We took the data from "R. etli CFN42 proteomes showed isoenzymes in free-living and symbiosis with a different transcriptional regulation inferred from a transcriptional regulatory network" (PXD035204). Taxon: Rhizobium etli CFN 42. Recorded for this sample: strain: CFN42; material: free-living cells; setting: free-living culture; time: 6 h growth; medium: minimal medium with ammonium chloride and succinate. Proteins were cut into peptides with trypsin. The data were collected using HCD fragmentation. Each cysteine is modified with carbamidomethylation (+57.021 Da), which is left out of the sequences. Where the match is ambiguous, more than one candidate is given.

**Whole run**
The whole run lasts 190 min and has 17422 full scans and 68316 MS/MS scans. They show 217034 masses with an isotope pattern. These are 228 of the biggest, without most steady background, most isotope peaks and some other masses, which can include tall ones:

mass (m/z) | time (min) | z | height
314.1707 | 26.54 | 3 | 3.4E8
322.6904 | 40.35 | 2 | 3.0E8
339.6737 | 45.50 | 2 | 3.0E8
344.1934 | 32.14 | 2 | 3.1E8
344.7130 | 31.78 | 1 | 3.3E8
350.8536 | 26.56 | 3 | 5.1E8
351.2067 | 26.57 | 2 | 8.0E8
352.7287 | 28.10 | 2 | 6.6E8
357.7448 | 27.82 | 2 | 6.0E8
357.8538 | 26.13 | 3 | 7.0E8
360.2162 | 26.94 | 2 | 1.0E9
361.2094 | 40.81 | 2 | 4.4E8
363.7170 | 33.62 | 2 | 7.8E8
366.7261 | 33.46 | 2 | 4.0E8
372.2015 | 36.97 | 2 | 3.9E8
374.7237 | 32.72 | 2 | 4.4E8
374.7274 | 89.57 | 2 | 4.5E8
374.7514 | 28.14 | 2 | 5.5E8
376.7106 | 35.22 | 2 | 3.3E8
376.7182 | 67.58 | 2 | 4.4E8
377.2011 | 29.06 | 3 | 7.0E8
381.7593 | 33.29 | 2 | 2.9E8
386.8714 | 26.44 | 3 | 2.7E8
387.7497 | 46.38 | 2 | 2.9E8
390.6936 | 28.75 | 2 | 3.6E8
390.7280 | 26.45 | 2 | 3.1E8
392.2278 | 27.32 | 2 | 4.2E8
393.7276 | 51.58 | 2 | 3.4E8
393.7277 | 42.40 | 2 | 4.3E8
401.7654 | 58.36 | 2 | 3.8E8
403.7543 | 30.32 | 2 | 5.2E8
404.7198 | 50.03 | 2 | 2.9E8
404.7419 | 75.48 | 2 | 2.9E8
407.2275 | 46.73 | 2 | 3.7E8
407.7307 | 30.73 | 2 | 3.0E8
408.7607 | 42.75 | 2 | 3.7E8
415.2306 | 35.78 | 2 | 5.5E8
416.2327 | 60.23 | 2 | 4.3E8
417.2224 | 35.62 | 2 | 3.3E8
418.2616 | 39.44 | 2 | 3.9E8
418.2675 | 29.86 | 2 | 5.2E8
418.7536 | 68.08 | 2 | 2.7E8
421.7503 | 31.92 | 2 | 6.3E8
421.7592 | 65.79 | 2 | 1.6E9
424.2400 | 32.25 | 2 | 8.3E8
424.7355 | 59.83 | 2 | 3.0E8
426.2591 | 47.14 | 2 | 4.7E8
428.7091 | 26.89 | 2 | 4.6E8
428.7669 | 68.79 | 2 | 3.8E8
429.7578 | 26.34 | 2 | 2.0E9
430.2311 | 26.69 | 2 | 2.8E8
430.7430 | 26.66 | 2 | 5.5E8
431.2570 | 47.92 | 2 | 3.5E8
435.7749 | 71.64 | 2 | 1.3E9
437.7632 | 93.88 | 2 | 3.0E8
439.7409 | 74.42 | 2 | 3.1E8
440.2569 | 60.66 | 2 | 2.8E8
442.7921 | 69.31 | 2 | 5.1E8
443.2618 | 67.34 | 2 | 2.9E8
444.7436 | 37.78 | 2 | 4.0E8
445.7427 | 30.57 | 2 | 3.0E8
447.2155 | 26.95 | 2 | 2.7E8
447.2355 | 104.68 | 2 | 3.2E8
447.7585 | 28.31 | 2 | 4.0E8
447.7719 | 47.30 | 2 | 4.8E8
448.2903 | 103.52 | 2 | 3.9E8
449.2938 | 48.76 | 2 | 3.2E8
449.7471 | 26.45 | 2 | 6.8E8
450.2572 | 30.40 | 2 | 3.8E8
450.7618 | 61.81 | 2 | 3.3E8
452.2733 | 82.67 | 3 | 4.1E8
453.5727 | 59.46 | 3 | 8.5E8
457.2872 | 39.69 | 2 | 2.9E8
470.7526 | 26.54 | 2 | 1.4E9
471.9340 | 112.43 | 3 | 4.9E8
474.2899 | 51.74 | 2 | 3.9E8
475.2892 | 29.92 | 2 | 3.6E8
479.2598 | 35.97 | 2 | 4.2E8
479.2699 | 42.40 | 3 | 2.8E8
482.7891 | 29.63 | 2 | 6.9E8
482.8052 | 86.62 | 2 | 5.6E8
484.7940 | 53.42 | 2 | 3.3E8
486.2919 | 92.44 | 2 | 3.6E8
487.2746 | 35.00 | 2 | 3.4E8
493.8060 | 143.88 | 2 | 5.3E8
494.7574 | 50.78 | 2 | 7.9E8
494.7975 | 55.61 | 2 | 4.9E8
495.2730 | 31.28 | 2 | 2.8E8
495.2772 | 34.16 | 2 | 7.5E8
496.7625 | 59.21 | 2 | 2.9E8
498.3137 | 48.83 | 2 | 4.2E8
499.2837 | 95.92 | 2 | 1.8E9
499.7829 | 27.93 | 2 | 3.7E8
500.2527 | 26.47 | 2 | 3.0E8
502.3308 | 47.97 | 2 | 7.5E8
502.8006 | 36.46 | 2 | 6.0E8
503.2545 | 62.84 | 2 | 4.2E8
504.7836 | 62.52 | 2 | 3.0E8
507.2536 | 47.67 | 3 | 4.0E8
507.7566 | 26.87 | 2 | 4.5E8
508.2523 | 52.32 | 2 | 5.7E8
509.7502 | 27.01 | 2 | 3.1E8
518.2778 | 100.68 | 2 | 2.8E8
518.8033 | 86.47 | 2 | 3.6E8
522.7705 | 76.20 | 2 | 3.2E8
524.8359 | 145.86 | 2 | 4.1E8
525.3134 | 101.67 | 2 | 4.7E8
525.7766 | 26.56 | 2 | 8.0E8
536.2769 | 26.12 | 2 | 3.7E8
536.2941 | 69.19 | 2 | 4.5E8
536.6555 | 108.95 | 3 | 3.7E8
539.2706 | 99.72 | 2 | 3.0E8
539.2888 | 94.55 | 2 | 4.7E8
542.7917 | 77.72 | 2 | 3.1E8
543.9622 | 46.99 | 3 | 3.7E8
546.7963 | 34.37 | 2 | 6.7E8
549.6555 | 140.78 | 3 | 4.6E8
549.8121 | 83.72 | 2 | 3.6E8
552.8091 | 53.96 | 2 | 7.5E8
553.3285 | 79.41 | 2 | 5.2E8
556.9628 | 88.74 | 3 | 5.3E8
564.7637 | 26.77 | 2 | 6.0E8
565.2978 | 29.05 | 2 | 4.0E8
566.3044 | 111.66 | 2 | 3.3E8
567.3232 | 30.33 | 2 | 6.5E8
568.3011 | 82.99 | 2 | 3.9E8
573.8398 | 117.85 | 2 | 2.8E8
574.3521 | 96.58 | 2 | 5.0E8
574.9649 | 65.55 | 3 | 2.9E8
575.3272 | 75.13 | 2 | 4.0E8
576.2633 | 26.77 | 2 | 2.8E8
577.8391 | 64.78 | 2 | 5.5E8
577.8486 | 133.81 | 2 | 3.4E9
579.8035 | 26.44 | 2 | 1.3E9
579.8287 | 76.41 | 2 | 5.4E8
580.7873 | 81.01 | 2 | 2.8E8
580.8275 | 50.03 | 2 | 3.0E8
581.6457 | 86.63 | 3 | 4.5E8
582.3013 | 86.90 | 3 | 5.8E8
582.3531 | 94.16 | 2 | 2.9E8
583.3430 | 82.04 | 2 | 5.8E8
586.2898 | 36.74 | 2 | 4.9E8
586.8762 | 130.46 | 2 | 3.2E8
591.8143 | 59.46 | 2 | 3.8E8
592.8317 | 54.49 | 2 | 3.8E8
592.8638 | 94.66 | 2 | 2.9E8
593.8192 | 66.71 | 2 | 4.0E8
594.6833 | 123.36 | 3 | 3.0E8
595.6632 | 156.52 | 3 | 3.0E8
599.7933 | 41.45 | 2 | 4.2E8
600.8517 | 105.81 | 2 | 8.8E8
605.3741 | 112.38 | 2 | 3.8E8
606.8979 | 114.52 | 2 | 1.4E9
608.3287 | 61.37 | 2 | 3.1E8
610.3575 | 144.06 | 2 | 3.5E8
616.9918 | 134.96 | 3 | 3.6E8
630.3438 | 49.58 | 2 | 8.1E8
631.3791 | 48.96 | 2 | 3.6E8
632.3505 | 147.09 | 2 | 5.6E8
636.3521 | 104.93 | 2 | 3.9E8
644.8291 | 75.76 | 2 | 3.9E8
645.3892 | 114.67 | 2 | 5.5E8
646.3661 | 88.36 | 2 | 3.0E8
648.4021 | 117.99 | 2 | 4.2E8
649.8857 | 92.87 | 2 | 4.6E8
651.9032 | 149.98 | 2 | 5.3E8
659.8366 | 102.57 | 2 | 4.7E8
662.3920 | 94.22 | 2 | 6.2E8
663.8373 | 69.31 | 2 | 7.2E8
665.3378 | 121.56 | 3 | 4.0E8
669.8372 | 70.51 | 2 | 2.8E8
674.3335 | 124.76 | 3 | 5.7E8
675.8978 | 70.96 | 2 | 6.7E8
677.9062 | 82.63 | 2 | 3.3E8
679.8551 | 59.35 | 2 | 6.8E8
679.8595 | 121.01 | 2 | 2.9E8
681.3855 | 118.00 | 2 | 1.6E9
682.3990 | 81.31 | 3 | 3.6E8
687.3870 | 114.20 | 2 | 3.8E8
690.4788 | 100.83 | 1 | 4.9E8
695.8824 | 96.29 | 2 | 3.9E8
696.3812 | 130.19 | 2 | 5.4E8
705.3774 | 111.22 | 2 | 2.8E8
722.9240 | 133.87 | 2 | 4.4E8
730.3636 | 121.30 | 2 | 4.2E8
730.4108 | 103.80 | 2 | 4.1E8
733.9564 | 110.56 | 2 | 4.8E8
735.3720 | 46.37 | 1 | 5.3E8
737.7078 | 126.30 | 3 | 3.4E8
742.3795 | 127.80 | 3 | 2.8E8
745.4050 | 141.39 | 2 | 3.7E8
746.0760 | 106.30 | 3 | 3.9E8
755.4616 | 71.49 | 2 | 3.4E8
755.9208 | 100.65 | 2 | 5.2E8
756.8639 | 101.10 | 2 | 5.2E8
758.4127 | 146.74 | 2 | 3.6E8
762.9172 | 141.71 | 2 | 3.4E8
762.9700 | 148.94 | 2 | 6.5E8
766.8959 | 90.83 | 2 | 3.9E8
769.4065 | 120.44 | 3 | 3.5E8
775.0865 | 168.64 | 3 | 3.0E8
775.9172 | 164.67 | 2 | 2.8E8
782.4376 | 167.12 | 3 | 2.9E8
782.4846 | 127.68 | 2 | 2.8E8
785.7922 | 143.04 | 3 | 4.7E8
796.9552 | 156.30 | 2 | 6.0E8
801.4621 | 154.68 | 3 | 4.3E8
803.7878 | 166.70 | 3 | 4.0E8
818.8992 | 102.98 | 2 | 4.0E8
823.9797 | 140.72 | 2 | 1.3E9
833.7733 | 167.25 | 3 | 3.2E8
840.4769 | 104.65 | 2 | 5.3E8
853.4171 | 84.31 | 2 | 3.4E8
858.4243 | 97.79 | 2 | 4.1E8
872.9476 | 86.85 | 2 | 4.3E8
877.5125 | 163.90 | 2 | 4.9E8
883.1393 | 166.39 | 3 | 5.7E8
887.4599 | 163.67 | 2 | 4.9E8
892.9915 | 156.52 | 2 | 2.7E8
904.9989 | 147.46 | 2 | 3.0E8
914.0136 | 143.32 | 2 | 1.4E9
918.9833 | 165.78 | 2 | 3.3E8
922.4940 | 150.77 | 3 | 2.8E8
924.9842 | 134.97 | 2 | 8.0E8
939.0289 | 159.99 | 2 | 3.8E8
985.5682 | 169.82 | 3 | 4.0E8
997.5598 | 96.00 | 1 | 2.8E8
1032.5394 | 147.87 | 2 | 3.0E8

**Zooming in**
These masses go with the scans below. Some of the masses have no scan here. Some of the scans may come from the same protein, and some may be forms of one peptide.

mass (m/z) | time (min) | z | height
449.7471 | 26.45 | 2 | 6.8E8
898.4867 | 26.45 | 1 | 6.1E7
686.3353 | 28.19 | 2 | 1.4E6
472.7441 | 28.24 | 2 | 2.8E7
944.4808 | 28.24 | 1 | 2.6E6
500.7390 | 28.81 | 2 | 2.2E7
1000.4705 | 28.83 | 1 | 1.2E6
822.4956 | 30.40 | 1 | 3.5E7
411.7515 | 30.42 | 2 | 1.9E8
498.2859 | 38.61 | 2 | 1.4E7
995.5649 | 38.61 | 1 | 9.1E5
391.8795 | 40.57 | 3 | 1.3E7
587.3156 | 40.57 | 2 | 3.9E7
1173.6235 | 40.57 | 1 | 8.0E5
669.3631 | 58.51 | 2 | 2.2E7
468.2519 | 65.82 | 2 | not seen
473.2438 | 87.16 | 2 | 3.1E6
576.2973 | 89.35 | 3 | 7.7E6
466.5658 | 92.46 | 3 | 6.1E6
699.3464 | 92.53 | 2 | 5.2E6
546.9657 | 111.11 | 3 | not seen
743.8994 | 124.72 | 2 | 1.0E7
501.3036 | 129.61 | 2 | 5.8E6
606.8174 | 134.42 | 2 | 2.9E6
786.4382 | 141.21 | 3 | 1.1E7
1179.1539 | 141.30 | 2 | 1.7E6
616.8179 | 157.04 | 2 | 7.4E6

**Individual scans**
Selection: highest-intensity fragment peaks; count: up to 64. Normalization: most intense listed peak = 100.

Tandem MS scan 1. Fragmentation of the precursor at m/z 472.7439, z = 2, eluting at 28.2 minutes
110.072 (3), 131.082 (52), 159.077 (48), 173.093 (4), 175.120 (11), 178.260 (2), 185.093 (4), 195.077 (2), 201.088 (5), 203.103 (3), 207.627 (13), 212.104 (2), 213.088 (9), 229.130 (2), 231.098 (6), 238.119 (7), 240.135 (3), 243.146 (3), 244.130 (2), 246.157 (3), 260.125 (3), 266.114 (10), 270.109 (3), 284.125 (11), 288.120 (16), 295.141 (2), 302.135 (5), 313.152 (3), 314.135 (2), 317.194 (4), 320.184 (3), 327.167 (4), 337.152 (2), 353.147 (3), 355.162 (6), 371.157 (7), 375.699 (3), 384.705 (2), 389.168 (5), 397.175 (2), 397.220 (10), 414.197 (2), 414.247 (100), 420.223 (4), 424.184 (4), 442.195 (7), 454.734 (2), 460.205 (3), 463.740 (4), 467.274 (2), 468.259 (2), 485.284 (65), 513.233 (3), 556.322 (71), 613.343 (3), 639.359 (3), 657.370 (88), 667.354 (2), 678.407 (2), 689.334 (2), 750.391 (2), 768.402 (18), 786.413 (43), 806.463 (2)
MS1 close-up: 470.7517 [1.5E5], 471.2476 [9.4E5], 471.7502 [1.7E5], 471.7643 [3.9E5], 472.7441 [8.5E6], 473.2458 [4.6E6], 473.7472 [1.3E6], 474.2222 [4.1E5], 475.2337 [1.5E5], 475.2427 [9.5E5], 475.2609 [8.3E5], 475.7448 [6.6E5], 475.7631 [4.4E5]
Peak assignments: 175.120 = y1; 246.157 = y2; 317.194 = y3; 414.247 = y4; 485.284 = y5; 243.146 = y5++; 556.322 = y6; 657.370 = y7; 786.413 = y8; 159.077 = b2; 288.120 = b3; 389.168 = b4; 460.205 = b5; 229.130 = y2-NH3; 397.220 = y4-NH3; 468.259 = y5-NH3; 639.359 = y7-H2O; 320.184 = y7-H2O++; 768.402 = y8-H2O; 384.705 = y8-H2O++; 420.223 = y9-H2O++; 270.109 = b3-H2O; 371.157 = b4-H2O; 442.195 = b5-H2O; 513.233 = b6-H2O; 131.082 = a2; 260.125 = a3; 463.740 = prec-H2O++; 173.093 = internal TA; 201.088 = internal AE; 203.103 = internal ET-CO; 213.088 = internal ET-H2O; 231.098 = internal ET; 240.135 = internal AAP; 244.130 = internal TAA; 284.125 = internal AET-H2O; 302.135 = internal AET
Putative peptide: SAETAAPAAR
P(correct): 99%
Competing matches: nothing close

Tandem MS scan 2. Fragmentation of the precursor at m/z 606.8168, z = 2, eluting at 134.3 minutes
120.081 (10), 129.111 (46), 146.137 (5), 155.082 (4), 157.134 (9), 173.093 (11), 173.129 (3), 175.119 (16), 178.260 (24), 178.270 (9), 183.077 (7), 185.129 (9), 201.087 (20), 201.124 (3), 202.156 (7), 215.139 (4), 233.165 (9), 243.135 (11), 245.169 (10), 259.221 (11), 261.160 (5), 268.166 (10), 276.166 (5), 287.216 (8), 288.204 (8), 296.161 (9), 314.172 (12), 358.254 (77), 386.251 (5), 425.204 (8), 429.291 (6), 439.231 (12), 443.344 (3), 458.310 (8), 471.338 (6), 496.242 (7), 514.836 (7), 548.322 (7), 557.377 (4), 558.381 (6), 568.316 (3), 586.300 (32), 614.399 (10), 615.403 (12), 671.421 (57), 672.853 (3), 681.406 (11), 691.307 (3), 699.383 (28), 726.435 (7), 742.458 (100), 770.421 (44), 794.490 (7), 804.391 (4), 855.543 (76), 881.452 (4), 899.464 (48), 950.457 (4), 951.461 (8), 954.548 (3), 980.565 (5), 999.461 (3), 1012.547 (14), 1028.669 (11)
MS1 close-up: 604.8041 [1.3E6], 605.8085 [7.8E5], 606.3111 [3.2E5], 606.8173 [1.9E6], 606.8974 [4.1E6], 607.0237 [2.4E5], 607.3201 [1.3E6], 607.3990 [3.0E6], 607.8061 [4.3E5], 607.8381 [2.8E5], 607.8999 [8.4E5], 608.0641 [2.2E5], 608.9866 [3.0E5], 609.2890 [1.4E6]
Peak assignments: 175.119 = y1; 276.166 = y2; 439.231 = y3; 586.300 = y4; 699.383 = y5; 770.421 = y6; 899.464 = y7; 1012.547 = y8; 201.087 = b2; 314.172 = b3; 881.452 = y7-H2O; 183.077 = b2-H2O; 296.161 = b3-H2O; 425.204 = b4-H2O; 496.242 = b5-H2O; 173.093 = a2; 120.081 = Imm-F
Putative peptide: EAIEALFYTR
P(correct): 99%
Competing matches: nothing close

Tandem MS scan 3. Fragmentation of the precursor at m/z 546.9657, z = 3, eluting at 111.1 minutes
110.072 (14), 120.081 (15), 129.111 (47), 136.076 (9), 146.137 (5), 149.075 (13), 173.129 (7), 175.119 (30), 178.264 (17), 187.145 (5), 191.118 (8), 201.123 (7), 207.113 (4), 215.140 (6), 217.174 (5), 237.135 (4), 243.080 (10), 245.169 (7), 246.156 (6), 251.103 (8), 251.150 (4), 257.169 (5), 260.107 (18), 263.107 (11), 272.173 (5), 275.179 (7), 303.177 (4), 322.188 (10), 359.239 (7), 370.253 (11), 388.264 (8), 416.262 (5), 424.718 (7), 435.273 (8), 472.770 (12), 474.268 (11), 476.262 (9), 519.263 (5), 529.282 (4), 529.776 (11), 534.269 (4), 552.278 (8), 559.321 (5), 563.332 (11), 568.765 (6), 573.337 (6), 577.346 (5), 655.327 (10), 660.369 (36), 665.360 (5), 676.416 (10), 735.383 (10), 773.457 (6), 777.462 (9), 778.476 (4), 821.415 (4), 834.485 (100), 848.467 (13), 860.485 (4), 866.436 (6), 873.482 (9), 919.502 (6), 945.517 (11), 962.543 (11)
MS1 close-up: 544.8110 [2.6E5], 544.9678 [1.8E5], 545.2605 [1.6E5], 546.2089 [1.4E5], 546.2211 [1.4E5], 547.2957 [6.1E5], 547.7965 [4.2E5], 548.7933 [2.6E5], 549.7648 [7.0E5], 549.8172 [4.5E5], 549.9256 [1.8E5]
Peak assignments: 175.119 = y1; 246.156 = y2; 359.239 = y3; 474.268 = y4; 573.337 = y5; 660.369 = y6; 773.457 = y7; 860.485 = y8; 237.135 = b2; 552.278 = b5; 665.360 = b6; 866.436 = b8; 534.269 = b5-H2O; 424.718 = b8-H2O++; 110.072 = Imm-H
Putative peptide: HVVESLNSLSVDIAR
P(correct): 99%
Competing matches: nothing close
Probable second peptide in the scan: MQGTLQLFR (2+, m/z 547.30): 260.107 = b2; 322.188 = y2; 435.273 = y3; 563.332 = y4; 676.416 = y5; 777.462 = y6; 834.485 = y7; 962.543 = y8

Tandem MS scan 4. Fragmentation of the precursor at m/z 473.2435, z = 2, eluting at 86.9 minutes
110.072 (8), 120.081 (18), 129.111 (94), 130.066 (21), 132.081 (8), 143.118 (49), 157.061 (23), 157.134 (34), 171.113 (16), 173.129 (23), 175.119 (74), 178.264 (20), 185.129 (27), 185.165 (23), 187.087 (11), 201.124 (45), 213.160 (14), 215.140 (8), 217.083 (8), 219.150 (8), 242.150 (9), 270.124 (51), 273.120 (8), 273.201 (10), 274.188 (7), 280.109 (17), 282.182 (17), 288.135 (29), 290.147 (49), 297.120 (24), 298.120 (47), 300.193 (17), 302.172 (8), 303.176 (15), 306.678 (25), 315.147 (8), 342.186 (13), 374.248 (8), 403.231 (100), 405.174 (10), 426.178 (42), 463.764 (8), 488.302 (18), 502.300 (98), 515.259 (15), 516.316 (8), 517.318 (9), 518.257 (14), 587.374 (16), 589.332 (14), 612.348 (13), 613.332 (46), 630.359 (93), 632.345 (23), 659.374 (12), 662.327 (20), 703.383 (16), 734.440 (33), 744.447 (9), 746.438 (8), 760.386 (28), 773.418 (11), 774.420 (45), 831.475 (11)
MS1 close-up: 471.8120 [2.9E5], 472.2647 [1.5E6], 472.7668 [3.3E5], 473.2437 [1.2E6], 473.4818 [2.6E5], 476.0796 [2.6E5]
Peak assignments: 175.119 = y1; 290.147 = y2; 403.231 = y3; 502.300 = y4; 630.359 = y5; 273.120 = y2-NH3; 612.348 = y5-H2O; 613.332 = y5-NH3; 306.678 = y5-H2O++; 298.120 = b2-H2O; 426.178 = b3-H2O; 288.135 = a2
Putative peptide: EWQVLDR
P(correct): 99%
Competing matches: nothing close

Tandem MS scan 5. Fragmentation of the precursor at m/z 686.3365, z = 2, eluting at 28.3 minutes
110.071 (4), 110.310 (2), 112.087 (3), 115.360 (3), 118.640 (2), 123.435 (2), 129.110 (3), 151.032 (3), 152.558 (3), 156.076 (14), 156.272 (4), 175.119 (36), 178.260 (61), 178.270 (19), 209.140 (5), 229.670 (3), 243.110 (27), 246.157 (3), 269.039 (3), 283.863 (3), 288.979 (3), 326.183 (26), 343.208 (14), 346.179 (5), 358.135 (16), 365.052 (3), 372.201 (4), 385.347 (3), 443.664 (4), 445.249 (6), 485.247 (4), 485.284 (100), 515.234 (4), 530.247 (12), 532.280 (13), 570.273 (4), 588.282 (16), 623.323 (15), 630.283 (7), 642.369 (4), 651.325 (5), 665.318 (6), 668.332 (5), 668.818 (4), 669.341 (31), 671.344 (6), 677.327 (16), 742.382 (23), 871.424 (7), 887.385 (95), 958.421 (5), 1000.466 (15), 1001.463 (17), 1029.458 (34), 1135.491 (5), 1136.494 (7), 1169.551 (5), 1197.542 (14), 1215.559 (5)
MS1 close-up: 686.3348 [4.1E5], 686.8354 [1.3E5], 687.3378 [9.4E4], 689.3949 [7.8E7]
Peak assignments: 175.119 = y1; 246.157 = y2; 343.208 = y3; 485.284 = y5; 671.344 = y7; 742.382 = y8; 871.424 = y9; 1000.466 = y10; 372.201 = b4; 630.283 = b6; 887.385 = b9; 958.421 = b10; 1029.458 = b11; 515.234 = b11++; 1197.542 = b13; 326.183 = y3-NH3; 570.273 = y11-NH3++; 1001.463 = a11; 1169.551 = a13; 677.327 = prec-H2O++; 112.087 = Imm-R-NH3
Putative peptide: GASREEAADAAPAR
P(correct): 99%
Competing matches: nothing close

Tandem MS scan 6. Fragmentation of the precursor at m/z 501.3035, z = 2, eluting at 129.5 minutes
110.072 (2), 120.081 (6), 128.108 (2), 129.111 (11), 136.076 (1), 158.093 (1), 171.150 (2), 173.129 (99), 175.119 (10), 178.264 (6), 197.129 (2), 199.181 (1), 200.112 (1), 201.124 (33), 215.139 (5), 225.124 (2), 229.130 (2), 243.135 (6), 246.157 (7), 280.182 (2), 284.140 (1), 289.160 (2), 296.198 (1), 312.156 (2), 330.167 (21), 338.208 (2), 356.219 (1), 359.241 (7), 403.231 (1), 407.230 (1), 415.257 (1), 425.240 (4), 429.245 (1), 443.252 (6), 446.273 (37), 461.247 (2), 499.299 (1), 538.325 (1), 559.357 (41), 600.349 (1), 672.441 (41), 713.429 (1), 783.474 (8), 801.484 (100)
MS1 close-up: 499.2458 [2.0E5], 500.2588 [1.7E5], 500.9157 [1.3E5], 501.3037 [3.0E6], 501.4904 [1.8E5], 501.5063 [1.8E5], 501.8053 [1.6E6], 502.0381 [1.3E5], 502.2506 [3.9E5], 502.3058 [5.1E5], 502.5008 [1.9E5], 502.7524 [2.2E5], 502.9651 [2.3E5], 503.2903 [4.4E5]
Peak assignments: 175.119 = y1; 246.157 = y2; 359.241 = y3; 446.273 = y4; 559.357 = y5; 280.182 = y5++; 672.441 = y6; 801.484 = y7; 201.124 = b2; 330.167 = b3; 443.252 = b4; 158.093 = y1-NH3; 229.130 = y2-NH3; 429.245 = y4-NH3; 783.474 = y7-H2O; 312.156 = b3-H2O; 425.240 = b4-H2O; 538.325 = b5-H2O; 173.129 = a2; 415.257 = a4; 215.139 = internal IE-CO; 225.124 = internal IE-H2O; 243.135 = internal IE; 338.208 = internal IEL-H2O; 356.219 = internal IEL
Putative peptide: SIELLSLAR
P(correct): 99%
Competing matches: nothing close

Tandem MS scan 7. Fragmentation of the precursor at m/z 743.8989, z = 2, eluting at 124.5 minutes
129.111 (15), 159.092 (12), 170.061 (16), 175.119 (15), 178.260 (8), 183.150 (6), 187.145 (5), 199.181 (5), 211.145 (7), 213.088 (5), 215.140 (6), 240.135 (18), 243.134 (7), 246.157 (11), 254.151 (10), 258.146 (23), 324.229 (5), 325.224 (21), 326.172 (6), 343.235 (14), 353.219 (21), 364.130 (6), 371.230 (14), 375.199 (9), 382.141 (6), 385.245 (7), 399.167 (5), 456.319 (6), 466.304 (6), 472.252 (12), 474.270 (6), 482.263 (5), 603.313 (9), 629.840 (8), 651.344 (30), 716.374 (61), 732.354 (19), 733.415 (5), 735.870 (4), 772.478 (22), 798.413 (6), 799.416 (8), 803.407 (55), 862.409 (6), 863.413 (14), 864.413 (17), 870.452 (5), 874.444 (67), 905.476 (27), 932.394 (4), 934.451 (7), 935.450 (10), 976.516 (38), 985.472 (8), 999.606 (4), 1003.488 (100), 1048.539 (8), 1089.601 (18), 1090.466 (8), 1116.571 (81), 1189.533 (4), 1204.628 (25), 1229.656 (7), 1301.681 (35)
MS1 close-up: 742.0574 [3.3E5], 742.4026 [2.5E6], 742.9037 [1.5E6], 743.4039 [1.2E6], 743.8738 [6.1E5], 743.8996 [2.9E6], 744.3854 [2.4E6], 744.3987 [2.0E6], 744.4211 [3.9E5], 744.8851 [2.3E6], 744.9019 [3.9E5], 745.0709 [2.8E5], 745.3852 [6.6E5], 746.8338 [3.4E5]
Peak assignments: 175.119 = y1; 246.157 = y2; 375.199 = y3; 472.252 = y4; 716.374 = y6; 803.407 = y7; 874.444 = y8; 1003.488 = y9; 1116.571 = y10; 1229.656 = y11; 258.146 = b3; 371.230 = b4; 985.472 = y9-H2O; 240.135 = b3-H2O; 353.219 = b4-H2O; 466.304 = b5-H2O; 343.235 = a4; 187.145 = internal TI-CO; 215.140 = internal TI; 243.134 = internal IE; 385.245 = internal GTII
Putative peptide: VGTIIEASPFPEAR
P(correct): 99%
Competing matches: nothing close

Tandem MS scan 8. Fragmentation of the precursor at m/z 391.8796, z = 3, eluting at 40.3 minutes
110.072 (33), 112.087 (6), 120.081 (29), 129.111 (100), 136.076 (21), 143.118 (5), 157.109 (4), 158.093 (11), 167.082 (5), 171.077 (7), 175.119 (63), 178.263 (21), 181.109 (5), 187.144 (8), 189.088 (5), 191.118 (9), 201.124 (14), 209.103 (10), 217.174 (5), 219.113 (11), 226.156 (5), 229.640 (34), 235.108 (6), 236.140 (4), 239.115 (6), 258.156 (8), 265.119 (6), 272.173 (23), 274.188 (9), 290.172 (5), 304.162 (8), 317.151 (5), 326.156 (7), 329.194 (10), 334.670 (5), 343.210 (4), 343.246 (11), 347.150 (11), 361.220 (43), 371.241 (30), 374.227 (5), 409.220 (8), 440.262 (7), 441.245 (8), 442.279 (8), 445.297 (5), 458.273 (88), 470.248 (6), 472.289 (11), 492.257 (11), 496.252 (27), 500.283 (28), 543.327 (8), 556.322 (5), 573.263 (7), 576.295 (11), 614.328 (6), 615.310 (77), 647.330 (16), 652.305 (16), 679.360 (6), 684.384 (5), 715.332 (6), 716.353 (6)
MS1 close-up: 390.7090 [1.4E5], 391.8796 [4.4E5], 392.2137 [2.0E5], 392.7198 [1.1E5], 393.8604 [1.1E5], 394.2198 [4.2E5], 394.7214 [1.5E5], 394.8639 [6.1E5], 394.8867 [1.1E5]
Peak assignments: 175.119 = y1; 274.188 = y2; 361.220 = y3; 458.273 = y4; 229.640 = y4++; 258.156 = b2; 371.241 = b3; 500.283 = b4; 615.310 = b5; 716.353 = b6; 157.109 = y1-H2O; 158.093 = y1-NH3; 343.210 = y3-H2O; 440.262 = y4-H2O; 441.245 = y4-NH3; 343.246 = a3; 472.289 = a4; 112.087 = Imm-R-NH3
Putative peptide: RTLEDTPSVR
P(correct): 99%
Competing matches: nothing close

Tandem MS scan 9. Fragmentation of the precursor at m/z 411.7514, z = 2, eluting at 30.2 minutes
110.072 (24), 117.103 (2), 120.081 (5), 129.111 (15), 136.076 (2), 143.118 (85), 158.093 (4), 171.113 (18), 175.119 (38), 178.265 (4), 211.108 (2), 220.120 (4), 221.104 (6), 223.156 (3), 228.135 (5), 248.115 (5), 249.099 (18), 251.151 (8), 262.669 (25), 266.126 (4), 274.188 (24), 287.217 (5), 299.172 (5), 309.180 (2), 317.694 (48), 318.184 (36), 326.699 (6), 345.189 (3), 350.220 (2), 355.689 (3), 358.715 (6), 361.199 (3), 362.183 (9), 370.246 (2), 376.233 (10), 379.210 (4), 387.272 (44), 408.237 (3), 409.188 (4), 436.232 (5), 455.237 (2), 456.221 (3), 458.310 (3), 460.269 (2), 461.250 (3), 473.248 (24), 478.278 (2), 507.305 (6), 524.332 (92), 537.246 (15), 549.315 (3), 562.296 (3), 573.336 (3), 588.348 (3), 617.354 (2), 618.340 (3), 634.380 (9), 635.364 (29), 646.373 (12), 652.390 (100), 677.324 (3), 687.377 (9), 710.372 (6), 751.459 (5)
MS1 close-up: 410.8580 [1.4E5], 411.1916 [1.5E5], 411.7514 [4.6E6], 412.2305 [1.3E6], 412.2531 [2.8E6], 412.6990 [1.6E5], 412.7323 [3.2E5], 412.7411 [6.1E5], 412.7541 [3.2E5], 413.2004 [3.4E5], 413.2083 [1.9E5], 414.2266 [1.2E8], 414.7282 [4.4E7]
Peak assignments: 175.119 = y1; 274.188 = y2; 387.272 = y3; 524.332 = y4; 262.669 = y4++; 652.390 = y5; 326.699 = y5++; 751.459 = y6; 376.233 = y6++; 171.113 = b2; 299.172 = b3; 436.232 = b4; 549.315 = b5; 158.093 = y1-NH3; 370.246 = y3-NH3; 507.305 = y4-NH3; 635.364 = y5-NH3; 318.184 = y5-NH3++; 143.118 = a2; 408.237 = a4; 223.156 = internal HL-CO; 228.135 = internal VQ; 251.151 = internal HL; 266.126 = internal QH; 350.220 = internal HLV; 379.210 = internal QHL; 478.278 = internal VQHL; 110.072 = Imm-H
Putative peptide: AVQHLVR
P(correct): 99%
Competing matches: nothing close

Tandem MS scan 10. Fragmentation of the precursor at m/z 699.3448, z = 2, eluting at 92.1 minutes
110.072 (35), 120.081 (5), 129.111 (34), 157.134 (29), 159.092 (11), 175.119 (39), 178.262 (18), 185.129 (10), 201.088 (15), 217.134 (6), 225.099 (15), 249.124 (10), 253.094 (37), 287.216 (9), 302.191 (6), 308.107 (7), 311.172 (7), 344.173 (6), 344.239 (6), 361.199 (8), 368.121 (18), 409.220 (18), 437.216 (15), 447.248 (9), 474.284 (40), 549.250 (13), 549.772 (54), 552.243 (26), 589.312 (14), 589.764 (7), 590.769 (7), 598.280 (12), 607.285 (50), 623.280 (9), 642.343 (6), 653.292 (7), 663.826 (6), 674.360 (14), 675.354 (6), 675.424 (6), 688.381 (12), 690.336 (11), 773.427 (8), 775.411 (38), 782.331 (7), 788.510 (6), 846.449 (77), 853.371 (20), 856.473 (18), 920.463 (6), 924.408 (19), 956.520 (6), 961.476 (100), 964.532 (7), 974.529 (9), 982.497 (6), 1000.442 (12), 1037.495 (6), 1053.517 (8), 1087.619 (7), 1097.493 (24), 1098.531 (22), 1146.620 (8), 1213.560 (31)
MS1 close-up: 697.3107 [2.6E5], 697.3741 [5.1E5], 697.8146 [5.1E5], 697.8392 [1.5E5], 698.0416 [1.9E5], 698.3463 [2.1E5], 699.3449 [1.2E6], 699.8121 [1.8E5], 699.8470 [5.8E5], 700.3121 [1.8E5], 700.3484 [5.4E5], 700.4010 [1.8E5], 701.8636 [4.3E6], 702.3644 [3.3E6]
Peak assignments: 175.119 = y1; 361.199 = y2; 474.284 = y3; 589.312 = y4; 688.381 = y5; 775.411 = y6; 846.449 = y7; 961.476 = y8; 1098.531 = y9; 549.772 = y9++; 1213.560 = y10; 607.285 = y10++; 663.826 = y11++; 185.129 = b2; 437.216 = b4; 552.243 = b5; 623.280 = b6; 924.408 = b9; 1037.495 = b10; 344.173 = y2-NH3; 598.280 = y10-H2O++; 157.134 = a2; 409.220 = a4; 690.336 = prec-H2O++; 225.099 = internal DH-CO; 253.094 = internal DH; 368.121 = internal DHD; 110.072 = Imm-H; 159.092 = Imm-W
Putative peptide: AIDHDASVDLWR
P(correct): 99%
Competing matches: nothing close

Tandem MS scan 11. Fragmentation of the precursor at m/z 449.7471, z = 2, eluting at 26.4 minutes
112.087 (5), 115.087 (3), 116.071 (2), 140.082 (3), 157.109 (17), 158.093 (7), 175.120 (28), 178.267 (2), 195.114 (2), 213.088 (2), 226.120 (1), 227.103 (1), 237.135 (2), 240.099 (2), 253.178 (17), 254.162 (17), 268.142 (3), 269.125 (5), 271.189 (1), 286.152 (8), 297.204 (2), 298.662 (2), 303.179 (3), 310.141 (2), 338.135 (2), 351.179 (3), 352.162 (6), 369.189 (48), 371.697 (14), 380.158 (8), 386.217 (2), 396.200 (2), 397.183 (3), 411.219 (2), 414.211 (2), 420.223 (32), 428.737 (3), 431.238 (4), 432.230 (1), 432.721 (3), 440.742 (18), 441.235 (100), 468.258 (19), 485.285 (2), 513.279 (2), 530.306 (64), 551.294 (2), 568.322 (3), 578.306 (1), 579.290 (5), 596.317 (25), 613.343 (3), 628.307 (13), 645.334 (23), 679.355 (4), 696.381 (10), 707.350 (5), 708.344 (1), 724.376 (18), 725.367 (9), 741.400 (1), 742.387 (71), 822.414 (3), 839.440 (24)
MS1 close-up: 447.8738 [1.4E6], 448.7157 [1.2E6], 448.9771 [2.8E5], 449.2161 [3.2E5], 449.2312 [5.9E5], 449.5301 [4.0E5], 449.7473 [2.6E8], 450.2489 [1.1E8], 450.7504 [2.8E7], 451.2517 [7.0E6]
Peak assignments: 175.120 = y1; 303.179 = y2; 431.238 = y3; 530.306 = y4; 645.334 = y5; 742.387 = y6; 371.697 = y6++; 254.162 = b2; 369.189 = b3; 468.258 = b4; 596.317 = b5; 298.662 = b5++; 724.376 = b6; 157.109 = y1-H2O; 158.093 = y1-NH3; 286.152 = y2-NH3; 414.211 = y3-NH3; 513.279 = y4-NH3; 628.307 = y5-NH3; 725.367 = y6-NH3; 237.135 = b2-NH3; 351.179 = b3-H2O; 352.162 = b3-NH3; 226.120 = b4-NH3++; 578.306 = b5-H2O; 579.290 = b5-NH3; 707.350 = b6-NH3; 568.322 = a5; 696.381 = a6; 440.742 = prec-H2O++; 441.235 = prec-NH3++; 213.088 = internal PD; 112.087 = Imm-R-NH3
Putative peptide: RPDVQQR
P(correct): 99%
Competing matches: nothing close

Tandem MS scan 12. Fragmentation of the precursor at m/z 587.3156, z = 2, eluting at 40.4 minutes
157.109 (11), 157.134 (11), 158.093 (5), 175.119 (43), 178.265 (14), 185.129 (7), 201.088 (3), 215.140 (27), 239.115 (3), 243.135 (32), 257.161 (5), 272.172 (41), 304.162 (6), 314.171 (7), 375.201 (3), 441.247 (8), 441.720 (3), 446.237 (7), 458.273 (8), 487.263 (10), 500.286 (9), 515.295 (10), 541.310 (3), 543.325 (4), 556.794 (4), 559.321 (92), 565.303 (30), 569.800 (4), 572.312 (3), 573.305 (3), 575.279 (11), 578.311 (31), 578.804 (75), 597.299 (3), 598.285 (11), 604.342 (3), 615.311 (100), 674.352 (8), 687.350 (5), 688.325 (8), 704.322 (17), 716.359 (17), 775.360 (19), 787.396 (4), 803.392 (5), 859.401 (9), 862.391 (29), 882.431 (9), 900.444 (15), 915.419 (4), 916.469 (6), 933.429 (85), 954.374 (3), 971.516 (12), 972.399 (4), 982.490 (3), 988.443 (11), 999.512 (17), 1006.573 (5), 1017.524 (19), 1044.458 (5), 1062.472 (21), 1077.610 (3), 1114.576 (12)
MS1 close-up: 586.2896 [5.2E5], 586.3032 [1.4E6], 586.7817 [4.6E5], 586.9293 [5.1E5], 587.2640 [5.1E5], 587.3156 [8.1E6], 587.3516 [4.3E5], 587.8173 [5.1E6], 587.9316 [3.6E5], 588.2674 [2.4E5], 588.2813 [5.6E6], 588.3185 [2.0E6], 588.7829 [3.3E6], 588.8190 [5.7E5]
The same neutral mass as scan 8, at another charge and at about the same time. Shared peaks include scan 8's b4, b5, b6, y1 and y4.
Peak assignments: 175.119 = y1; 458.273 = y4; 559.321 = y5; 674.352 = y6; 803.392 = y7; 916.469 = y8; 1017.524 = y9; 500.286 = b4; 615.311 = b5; 716.359 = b6; 900.444 = b8; 999.512 = b9; 157.109 = y1-H2O; 158.093 = y1-NH3; 257.161 = y2-NH3; 441.247 = y4-NH3; 541.310 = y5-H2O; 597.299 = b5-H2O; 598.285 = b5-NH3; 882.431 = b8-H2O; 441.720 = b8-H2O++; 982.490 = b9-NH3; 971.516 = a9; 578.311 = prec-H2O++; 578.804 = prec-NH3++; 215.140 = internal TL
Putative peptide: RTLEDTPSVR
P(correct): 99%
Competing matches: nothing close
Probable second peptide in the scan: IEASAEEAAER (2+, m/z 588.28): 243.135 = b2; 304.162 = y2; 314.171 = b3; 375.201 = y3; 446.237 = y4; 575.279 = y5; 704.322 = y6; 775.360 = y7; 862.391 = y8; 933.429 = y9; 1062.472 = y10

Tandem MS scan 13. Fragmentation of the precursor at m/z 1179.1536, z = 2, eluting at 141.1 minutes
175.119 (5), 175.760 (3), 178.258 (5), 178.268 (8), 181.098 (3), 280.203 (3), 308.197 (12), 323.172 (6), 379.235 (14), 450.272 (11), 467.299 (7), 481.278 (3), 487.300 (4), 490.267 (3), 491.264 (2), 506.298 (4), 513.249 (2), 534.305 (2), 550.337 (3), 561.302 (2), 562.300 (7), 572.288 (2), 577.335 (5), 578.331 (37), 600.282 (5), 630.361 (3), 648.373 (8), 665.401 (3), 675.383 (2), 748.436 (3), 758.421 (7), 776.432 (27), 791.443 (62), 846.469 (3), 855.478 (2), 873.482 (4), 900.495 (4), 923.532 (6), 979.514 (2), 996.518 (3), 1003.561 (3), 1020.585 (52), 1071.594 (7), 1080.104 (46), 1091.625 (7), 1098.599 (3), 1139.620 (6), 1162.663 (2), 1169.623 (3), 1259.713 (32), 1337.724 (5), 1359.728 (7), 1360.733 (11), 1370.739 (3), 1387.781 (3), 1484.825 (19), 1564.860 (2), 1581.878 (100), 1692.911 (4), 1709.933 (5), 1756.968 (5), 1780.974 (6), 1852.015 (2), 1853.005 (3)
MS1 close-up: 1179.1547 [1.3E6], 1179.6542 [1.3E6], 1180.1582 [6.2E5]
Peak assignments: 175.119 = y1; 487.300 = y5; 923.532 = y9; 1020.585 = y10; 1091.625 = y11; 1162.663 = y12; 1259.713 = y13; 630.361 = y13++; 1387.781 = y14; 1484.825 = y15; 1581.878 = y16; 791.443 = y16++; 1709.933 = y17; 855.478 = y17++; 1780.974 = y18; 1852.015 = y19; 1080.104 = y22++; 506.298 = b5; 577.335 = b6; 648.373 = b7; 776.432 = b8; 873.482 = b9; 1098.599 = b11; 1337.724 = b14; 1003.561 = y10-NH3; 1370.739 = y14-NH3; 1564.860 = y16-NH3; 1692.911 = y17-NH3; 846.469 = y17-H2O++; 1071.594 = y22-NH3++; 181.098 = b2-H2O; 758.421 = b8-H2O; 1853.005 = b19-H2O; 748.436 = a8; 308.197 = internal PPI; 323.172 = internal QPP; 379.235 = internal PPIA; 450.272 = internal PPIAA; 481.278 = internal PIAAQ; 491.264 = internal PPQPA; 562.300 = internal PPQPAA; 578.331 = internal PPIAAQ
Putative peptide: PTPPIAAQPPQPAAPPPIEAAGLR
P(correct): 99%
Competing matches: nothing close

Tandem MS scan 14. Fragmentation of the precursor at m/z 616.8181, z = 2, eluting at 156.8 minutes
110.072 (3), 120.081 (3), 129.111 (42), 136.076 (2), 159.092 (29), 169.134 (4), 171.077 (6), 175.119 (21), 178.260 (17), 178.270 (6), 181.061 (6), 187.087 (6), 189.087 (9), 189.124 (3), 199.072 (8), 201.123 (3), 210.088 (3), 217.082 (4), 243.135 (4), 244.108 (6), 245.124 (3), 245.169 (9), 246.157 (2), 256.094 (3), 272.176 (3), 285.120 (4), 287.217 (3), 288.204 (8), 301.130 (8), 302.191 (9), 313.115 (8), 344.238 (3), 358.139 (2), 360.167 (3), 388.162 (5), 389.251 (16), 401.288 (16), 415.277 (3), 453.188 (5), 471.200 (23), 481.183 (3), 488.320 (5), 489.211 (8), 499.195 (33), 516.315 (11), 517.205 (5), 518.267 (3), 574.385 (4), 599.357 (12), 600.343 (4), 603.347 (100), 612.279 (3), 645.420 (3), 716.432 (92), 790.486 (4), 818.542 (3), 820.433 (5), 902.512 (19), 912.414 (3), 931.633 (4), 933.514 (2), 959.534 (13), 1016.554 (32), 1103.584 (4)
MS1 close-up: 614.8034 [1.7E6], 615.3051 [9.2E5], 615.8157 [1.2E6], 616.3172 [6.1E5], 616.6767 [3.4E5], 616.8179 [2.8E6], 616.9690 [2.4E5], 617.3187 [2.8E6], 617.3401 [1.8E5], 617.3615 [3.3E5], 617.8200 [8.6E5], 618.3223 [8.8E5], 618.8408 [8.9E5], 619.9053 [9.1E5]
Peak assignments: 175.119 = y1; 288.204 = y2; 401.288 = y3; 516.315 = y4; 603.347 = y5; 716.432 = y6; 902.512 = y7; 959.534 = y8; 1016.554 = y9; 1103.584 = y10; 217.082 = b2; 517.205 = b5; 199.072 = b2-H2O; 256.094 = b3-H2O; 313.115 = b4-H2O; 499.195 = b5-H2O; 612.279 = b6-H2O; 189.087 = a2; 489.211 = a5; 201.123 = internal IS; 244.108 = internal GW; 301.130 = internal GGW; 388.162 = internal SGGW; 159.092 = Imm-W
Putative peptide: ESGGWISDLLR
P(correct): 99%
Competing matches: nothing close

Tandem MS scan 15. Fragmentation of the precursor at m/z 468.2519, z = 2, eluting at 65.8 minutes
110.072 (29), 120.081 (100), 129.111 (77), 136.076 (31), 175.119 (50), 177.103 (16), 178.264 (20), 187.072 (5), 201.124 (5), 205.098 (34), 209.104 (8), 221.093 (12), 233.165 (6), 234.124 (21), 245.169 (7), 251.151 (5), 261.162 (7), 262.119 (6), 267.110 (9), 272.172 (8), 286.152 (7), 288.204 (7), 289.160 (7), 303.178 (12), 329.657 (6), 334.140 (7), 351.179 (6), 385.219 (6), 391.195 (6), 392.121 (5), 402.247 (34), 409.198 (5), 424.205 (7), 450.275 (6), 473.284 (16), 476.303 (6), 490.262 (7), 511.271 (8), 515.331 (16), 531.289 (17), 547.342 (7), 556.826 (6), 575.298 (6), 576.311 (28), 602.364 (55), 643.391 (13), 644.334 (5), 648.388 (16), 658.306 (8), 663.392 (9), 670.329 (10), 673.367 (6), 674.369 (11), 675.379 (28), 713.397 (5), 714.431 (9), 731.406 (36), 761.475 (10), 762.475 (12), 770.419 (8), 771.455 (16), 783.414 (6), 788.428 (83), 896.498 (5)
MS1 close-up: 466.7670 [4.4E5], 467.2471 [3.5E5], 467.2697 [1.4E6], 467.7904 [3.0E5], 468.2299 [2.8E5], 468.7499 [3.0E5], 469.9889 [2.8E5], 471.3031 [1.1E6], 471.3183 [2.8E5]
Peak assignments: 175.119 = y1; 303.178 = y2; 402.247 = y3; 515.331 = y4; 602.364 = y5; 731.406 = y6; 788.428 = y7; 205.098 = b2; 334.140 = b3; 286.152 = y2-NH3; 385.219 = y3-NH3; 713.397 = y6-H2O; 770.419 = y7-H2O; 177.103 = a2; 187.072 = internal GE; 201.124 = internal SI; 120.081 = Imm-F
Putative peptide: FGESIVQR
P(correct): 99%
Competing matches: nothing close

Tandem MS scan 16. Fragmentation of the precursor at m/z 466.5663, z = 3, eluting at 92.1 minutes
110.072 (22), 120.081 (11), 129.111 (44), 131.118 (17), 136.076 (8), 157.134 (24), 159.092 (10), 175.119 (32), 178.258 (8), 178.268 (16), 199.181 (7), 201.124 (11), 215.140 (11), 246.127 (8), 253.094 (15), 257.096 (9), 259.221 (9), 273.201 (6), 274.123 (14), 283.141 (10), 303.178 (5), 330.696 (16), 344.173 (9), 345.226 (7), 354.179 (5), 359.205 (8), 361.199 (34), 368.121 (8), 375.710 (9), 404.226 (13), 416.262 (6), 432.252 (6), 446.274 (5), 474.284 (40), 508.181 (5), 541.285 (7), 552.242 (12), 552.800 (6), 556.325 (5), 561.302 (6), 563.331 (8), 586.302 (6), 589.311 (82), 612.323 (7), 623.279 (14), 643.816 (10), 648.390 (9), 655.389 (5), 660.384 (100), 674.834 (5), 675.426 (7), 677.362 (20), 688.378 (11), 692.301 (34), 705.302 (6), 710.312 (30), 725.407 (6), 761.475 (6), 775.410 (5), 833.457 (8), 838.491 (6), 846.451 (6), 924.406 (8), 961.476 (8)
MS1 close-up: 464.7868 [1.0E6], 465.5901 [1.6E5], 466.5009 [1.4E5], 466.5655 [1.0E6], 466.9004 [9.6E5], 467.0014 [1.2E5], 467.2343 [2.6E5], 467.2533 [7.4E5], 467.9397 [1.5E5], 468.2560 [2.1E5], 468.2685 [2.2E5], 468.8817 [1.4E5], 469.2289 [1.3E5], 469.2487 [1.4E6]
Same neutral mass as scan 10, in a different charge state and at about the same time. The peaks in common include that scan's y1, y2, y3, y4, y5, y6, y7 and y8.
Peak assignments: 175.119 = y1; 361.199 = y2; 474.284 = y3; 589.311 = y4; 688.378 = y5; 775.410 = y6; 846.451 = y7; 961.476 = y8; 552.242 = b5; 623.279 = b6; 710.312 = b7; 924.406 = b9; 344.173 = y2-NH3; 692.301 = b7-H2O; 157.134 = a2; 253.094 = internal DH; 368.121 = internal DHD; 110.072 = Imm-H; 159.092 = Imm-W
Putative peptide: AIDHDASVDLWR
P(correct): 99%
Competing matches: nothing close

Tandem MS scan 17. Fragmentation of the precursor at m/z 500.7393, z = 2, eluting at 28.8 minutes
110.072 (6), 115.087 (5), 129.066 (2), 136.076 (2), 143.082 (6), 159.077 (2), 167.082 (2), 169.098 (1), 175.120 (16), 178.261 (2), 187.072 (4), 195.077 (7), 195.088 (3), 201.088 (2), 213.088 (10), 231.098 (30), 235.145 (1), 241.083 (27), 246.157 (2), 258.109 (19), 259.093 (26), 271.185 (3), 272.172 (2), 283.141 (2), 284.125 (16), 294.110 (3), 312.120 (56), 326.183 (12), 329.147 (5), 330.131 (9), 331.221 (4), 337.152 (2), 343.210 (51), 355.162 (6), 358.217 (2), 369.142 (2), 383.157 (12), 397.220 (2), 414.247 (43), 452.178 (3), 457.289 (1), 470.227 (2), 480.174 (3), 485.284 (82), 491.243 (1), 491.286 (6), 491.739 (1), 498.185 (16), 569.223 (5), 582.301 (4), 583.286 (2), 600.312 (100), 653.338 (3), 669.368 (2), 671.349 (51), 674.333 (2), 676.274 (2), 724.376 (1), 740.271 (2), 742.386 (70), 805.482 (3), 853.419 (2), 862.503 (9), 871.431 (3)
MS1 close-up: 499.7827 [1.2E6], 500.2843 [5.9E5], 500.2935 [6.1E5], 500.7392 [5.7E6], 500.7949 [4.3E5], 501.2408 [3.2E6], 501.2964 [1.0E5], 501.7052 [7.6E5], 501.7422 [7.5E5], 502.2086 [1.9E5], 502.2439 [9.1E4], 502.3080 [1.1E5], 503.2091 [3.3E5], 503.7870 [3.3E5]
Against scan 5, this peptide measures about 371.19 Da lighter. Recurring here: that scan's y1, y2, y3, y5, y7, y8 and y9. Moved by the same mass: that scan's b6 to 259.093 (b2 here).
Peak assignments: 175.120 = y1; 246.157 = y2; 343.210 = y3; 414.247 = y4; 485.284 = y5; 600.312 = y6; 671.349 = y7; 742.386 = y8; 871.431 = y9; 259.093 = b2; 330.131 = b3; 326.183 = y3-NH3; 397.220 = y4-NH3; 582.301 = y6-H2O; 583.286 = y6-NH3; 653.338 = y7-H2O; 724.376 = y8-H2O; 853.419 = y9-H2O; 241.083 = b2-H2O; 312.120 = b3-H2O; 383.157 = b4-H2O; 498.185 = b5-H2O; 569.223 = b6-H2O; 231.098 = a2; 491.739 = prec-H2O++; 115.087 = internal AA-CO; 143.082 = internal AA; 159.077 = internal AD-CO; 169.098 = internal AP; 187.072 = internal AD; 201.088 = internal EA; 258.109 = internal AAD; 329.147 = internal AADA; 355.162 = internal DAAP
Putative peptide: EEAADAAPAR
P(correct): 99%
Competing matches: nothing close

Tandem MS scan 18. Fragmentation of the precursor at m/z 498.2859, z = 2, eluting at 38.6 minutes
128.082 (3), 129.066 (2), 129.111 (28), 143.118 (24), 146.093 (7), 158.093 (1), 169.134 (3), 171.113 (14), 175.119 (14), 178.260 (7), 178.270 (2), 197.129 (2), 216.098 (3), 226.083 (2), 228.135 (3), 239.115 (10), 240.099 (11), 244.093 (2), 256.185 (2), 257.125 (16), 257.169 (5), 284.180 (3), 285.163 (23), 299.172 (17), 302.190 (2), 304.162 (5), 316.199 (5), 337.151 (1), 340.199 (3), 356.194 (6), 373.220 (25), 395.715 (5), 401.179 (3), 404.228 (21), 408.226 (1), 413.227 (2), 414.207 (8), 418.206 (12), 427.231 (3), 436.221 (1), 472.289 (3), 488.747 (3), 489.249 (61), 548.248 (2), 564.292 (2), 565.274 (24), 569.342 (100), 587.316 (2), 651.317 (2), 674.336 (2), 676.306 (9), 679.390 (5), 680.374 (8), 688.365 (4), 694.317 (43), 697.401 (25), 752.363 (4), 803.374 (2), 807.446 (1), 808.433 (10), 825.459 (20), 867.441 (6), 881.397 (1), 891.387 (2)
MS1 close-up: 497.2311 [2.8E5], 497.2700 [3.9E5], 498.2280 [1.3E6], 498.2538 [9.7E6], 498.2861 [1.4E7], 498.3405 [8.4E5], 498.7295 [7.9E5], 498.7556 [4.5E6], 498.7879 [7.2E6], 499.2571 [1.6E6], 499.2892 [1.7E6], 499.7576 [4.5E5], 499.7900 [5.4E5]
Peak assignments: 175.119 = y1; 373.220 = y3; 472.289 = y4; 569.342 = y5; 697.401 = y6; 825.459 = y7; 171.113 = b2; 299.172 = b3; 427.231 = b4; 158.093 = y1-NH3; 356.194 = y3-NH3; 228.135 = y4-NH3++; 679.390 = y6-H2O; 680.374 = y6-NH3; 340.199 = y6-H2O++; 807.446 = y7-H2O; 808.433 = y7-NH3; 404.228 = y7-H2O++; 143.118 = a2; 169.134 = internal PV-CO; 197.129 = internal PV; 257.125 = internal QQ
Putative peptide: AVQQPVPTR
P(correct): 99%
Competing matches: nothing close

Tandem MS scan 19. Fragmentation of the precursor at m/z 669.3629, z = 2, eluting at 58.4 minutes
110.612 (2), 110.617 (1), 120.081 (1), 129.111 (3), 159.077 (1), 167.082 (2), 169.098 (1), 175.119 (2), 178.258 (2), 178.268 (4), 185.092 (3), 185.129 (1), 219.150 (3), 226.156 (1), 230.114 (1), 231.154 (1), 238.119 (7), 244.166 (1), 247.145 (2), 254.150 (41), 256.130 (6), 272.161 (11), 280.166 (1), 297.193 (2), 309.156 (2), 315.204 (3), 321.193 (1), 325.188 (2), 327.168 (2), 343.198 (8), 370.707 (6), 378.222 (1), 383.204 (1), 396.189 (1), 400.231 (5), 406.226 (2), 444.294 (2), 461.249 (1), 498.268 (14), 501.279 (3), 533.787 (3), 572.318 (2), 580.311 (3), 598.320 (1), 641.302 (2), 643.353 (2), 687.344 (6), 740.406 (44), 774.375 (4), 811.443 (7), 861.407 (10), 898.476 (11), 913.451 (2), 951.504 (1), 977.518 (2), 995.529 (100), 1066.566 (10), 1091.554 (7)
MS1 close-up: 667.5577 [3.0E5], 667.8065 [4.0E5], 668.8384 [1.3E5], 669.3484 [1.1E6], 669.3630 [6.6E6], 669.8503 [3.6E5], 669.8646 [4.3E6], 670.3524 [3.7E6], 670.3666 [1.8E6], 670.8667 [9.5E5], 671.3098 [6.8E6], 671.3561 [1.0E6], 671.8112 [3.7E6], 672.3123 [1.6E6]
Peak assignments: 175.119 = y1; 400.231 = y3; 501.279 = y4; 572.318 = y5; 643.353 = y6; 740.406 = y7; 370.707 = y7++; 811.443 = y8; 406.226 = y8++; 898.476 = y9; 995.529 = y10; 498.268 = y10++; 1066.566 = y11; 533.787 = y11++; 159.077 = b2; 272.161 = b3; 343.198 = b4; 598.320 = b7; 383.204 = y3-NH3; 977.518 = y10-H2O; 254.150 = b3-H2O; 325.188 = b4-H2O; 580.311 = b7-H2O; 244.166 = a3; 315.204 = a4; 167.082 = internal PS-H2O; 169.098 = internal AP; 185.092 = internal PS; 185.129 = internal IA; 238.119 = internal APS-H2O; 256.130 = internal APS; 309.156 = internal TPQ-H2O; 327.168 = internal TPQ
Putative peptide: GTIAPSAPAATPQR
P(correct): 99%
Competing matches: nothing close

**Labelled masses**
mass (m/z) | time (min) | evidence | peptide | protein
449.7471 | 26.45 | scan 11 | RPDVQQR | rpmD
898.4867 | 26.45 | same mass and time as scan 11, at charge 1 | RPDVQQR | rpmD
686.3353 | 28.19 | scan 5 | GASREEAADAAPAR | Hypothetical conserved protein (Q2K7R6)
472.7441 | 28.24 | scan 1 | SAETAAPAAR | Hypothetical conserved protein (Q2K7R6)
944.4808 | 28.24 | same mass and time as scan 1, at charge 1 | SAETAAPAAR | Hypothetical conserved protein (Q2K7R6)
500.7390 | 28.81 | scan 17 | EEAADAAPAR | Hypothetical conserved protein (Q2K7R6)
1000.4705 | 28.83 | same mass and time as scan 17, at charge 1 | EEAADAAPAR | Hypothetical conserved protein (Q2K7R6)
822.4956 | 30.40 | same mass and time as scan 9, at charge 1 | AVQHLVR | rpmD
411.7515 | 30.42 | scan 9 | AVQHLVR | rpmD
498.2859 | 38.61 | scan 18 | AVQQPVPTR | Hypothetical conserved protein (Q2K7R6)
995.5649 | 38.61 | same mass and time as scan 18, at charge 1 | AVQQPVPTR | Hypothetical conserved protein (Q2K7R6)
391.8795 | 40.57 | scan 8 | RTLEDTPSVR | rpmD
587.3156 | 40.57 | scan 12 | RTLEDTPSVR | rpmD
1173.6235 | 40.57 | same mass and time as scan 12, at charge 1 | RTLEDTPSVR | rpmD
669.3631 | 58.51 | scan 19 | GTIAPSAPAATPQR | Hypothetical conserved protein (Q2K7R6)
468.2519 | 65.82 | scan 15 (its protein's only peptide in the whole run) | FGESIVQR | Hypothetical conserved protein (Q2K8G0) (rests on one peptide)
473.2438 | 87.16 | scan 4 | EWQVLDR | flaF
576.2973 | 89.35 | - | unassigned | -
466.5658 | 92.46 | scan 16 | AIDHDASVDLWR | Hypothetical conserved protein (Q2K7R6)
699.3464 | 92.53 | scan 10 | AIDHDASVDLWR | Hypothetical conserved protein (Q2K7R6)
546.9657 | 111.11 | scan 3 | HVVESLNSLSVDIAR | Hypothetical conserved protein (Q2K7R6)
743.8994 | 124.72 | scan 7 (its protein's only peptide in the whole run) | VGTIIEASPFPEAR | csaA (rests on one peptide)
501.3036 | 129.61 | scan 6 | SIELLSLAR | flaF
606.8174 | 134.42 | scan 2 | EAIEALFYTR | flaF
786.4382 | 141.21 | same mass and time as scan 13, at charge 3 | PTPPIAAQPPQPAAPPPIEAAGLR | Hypothetical conserved protein (Q2K7R6)
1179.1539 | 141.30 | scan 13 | PTPPIAAQPPQPAAPPPIEAAGLR | Hypothetical conserved protein (Q2K7R6)
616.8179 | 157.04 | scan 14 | ESGGWISDLLR | Hypothetical conserved protein (Q2K7R6)

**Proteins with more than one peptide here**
- Scans 1, 3, 5, 10, 13, 14, 16, 17, 18 and 19: 9 peptides of Hypothetical conserved protein (RHE_CH02340, Q2K7R6). These scans cover residues 2107-2153, 2164-2188, 2193-2202 and 2211-2237 of its 2324 residues.
- Scans 2, 4 and 6: 3 peptides of Flagellin synthesis regulator protein (flaF, Q2KCD8). These scans cover residues 21-36 and 44-53 of its 115 residues.
- Scans 8, 9, 11 and 12: 3 peptides of Large ribosomal subunit protein uL30 (rpmD, Q2K9J8). These scans cover residues 24-30, 44-53 and 58-64 of its 69 residues.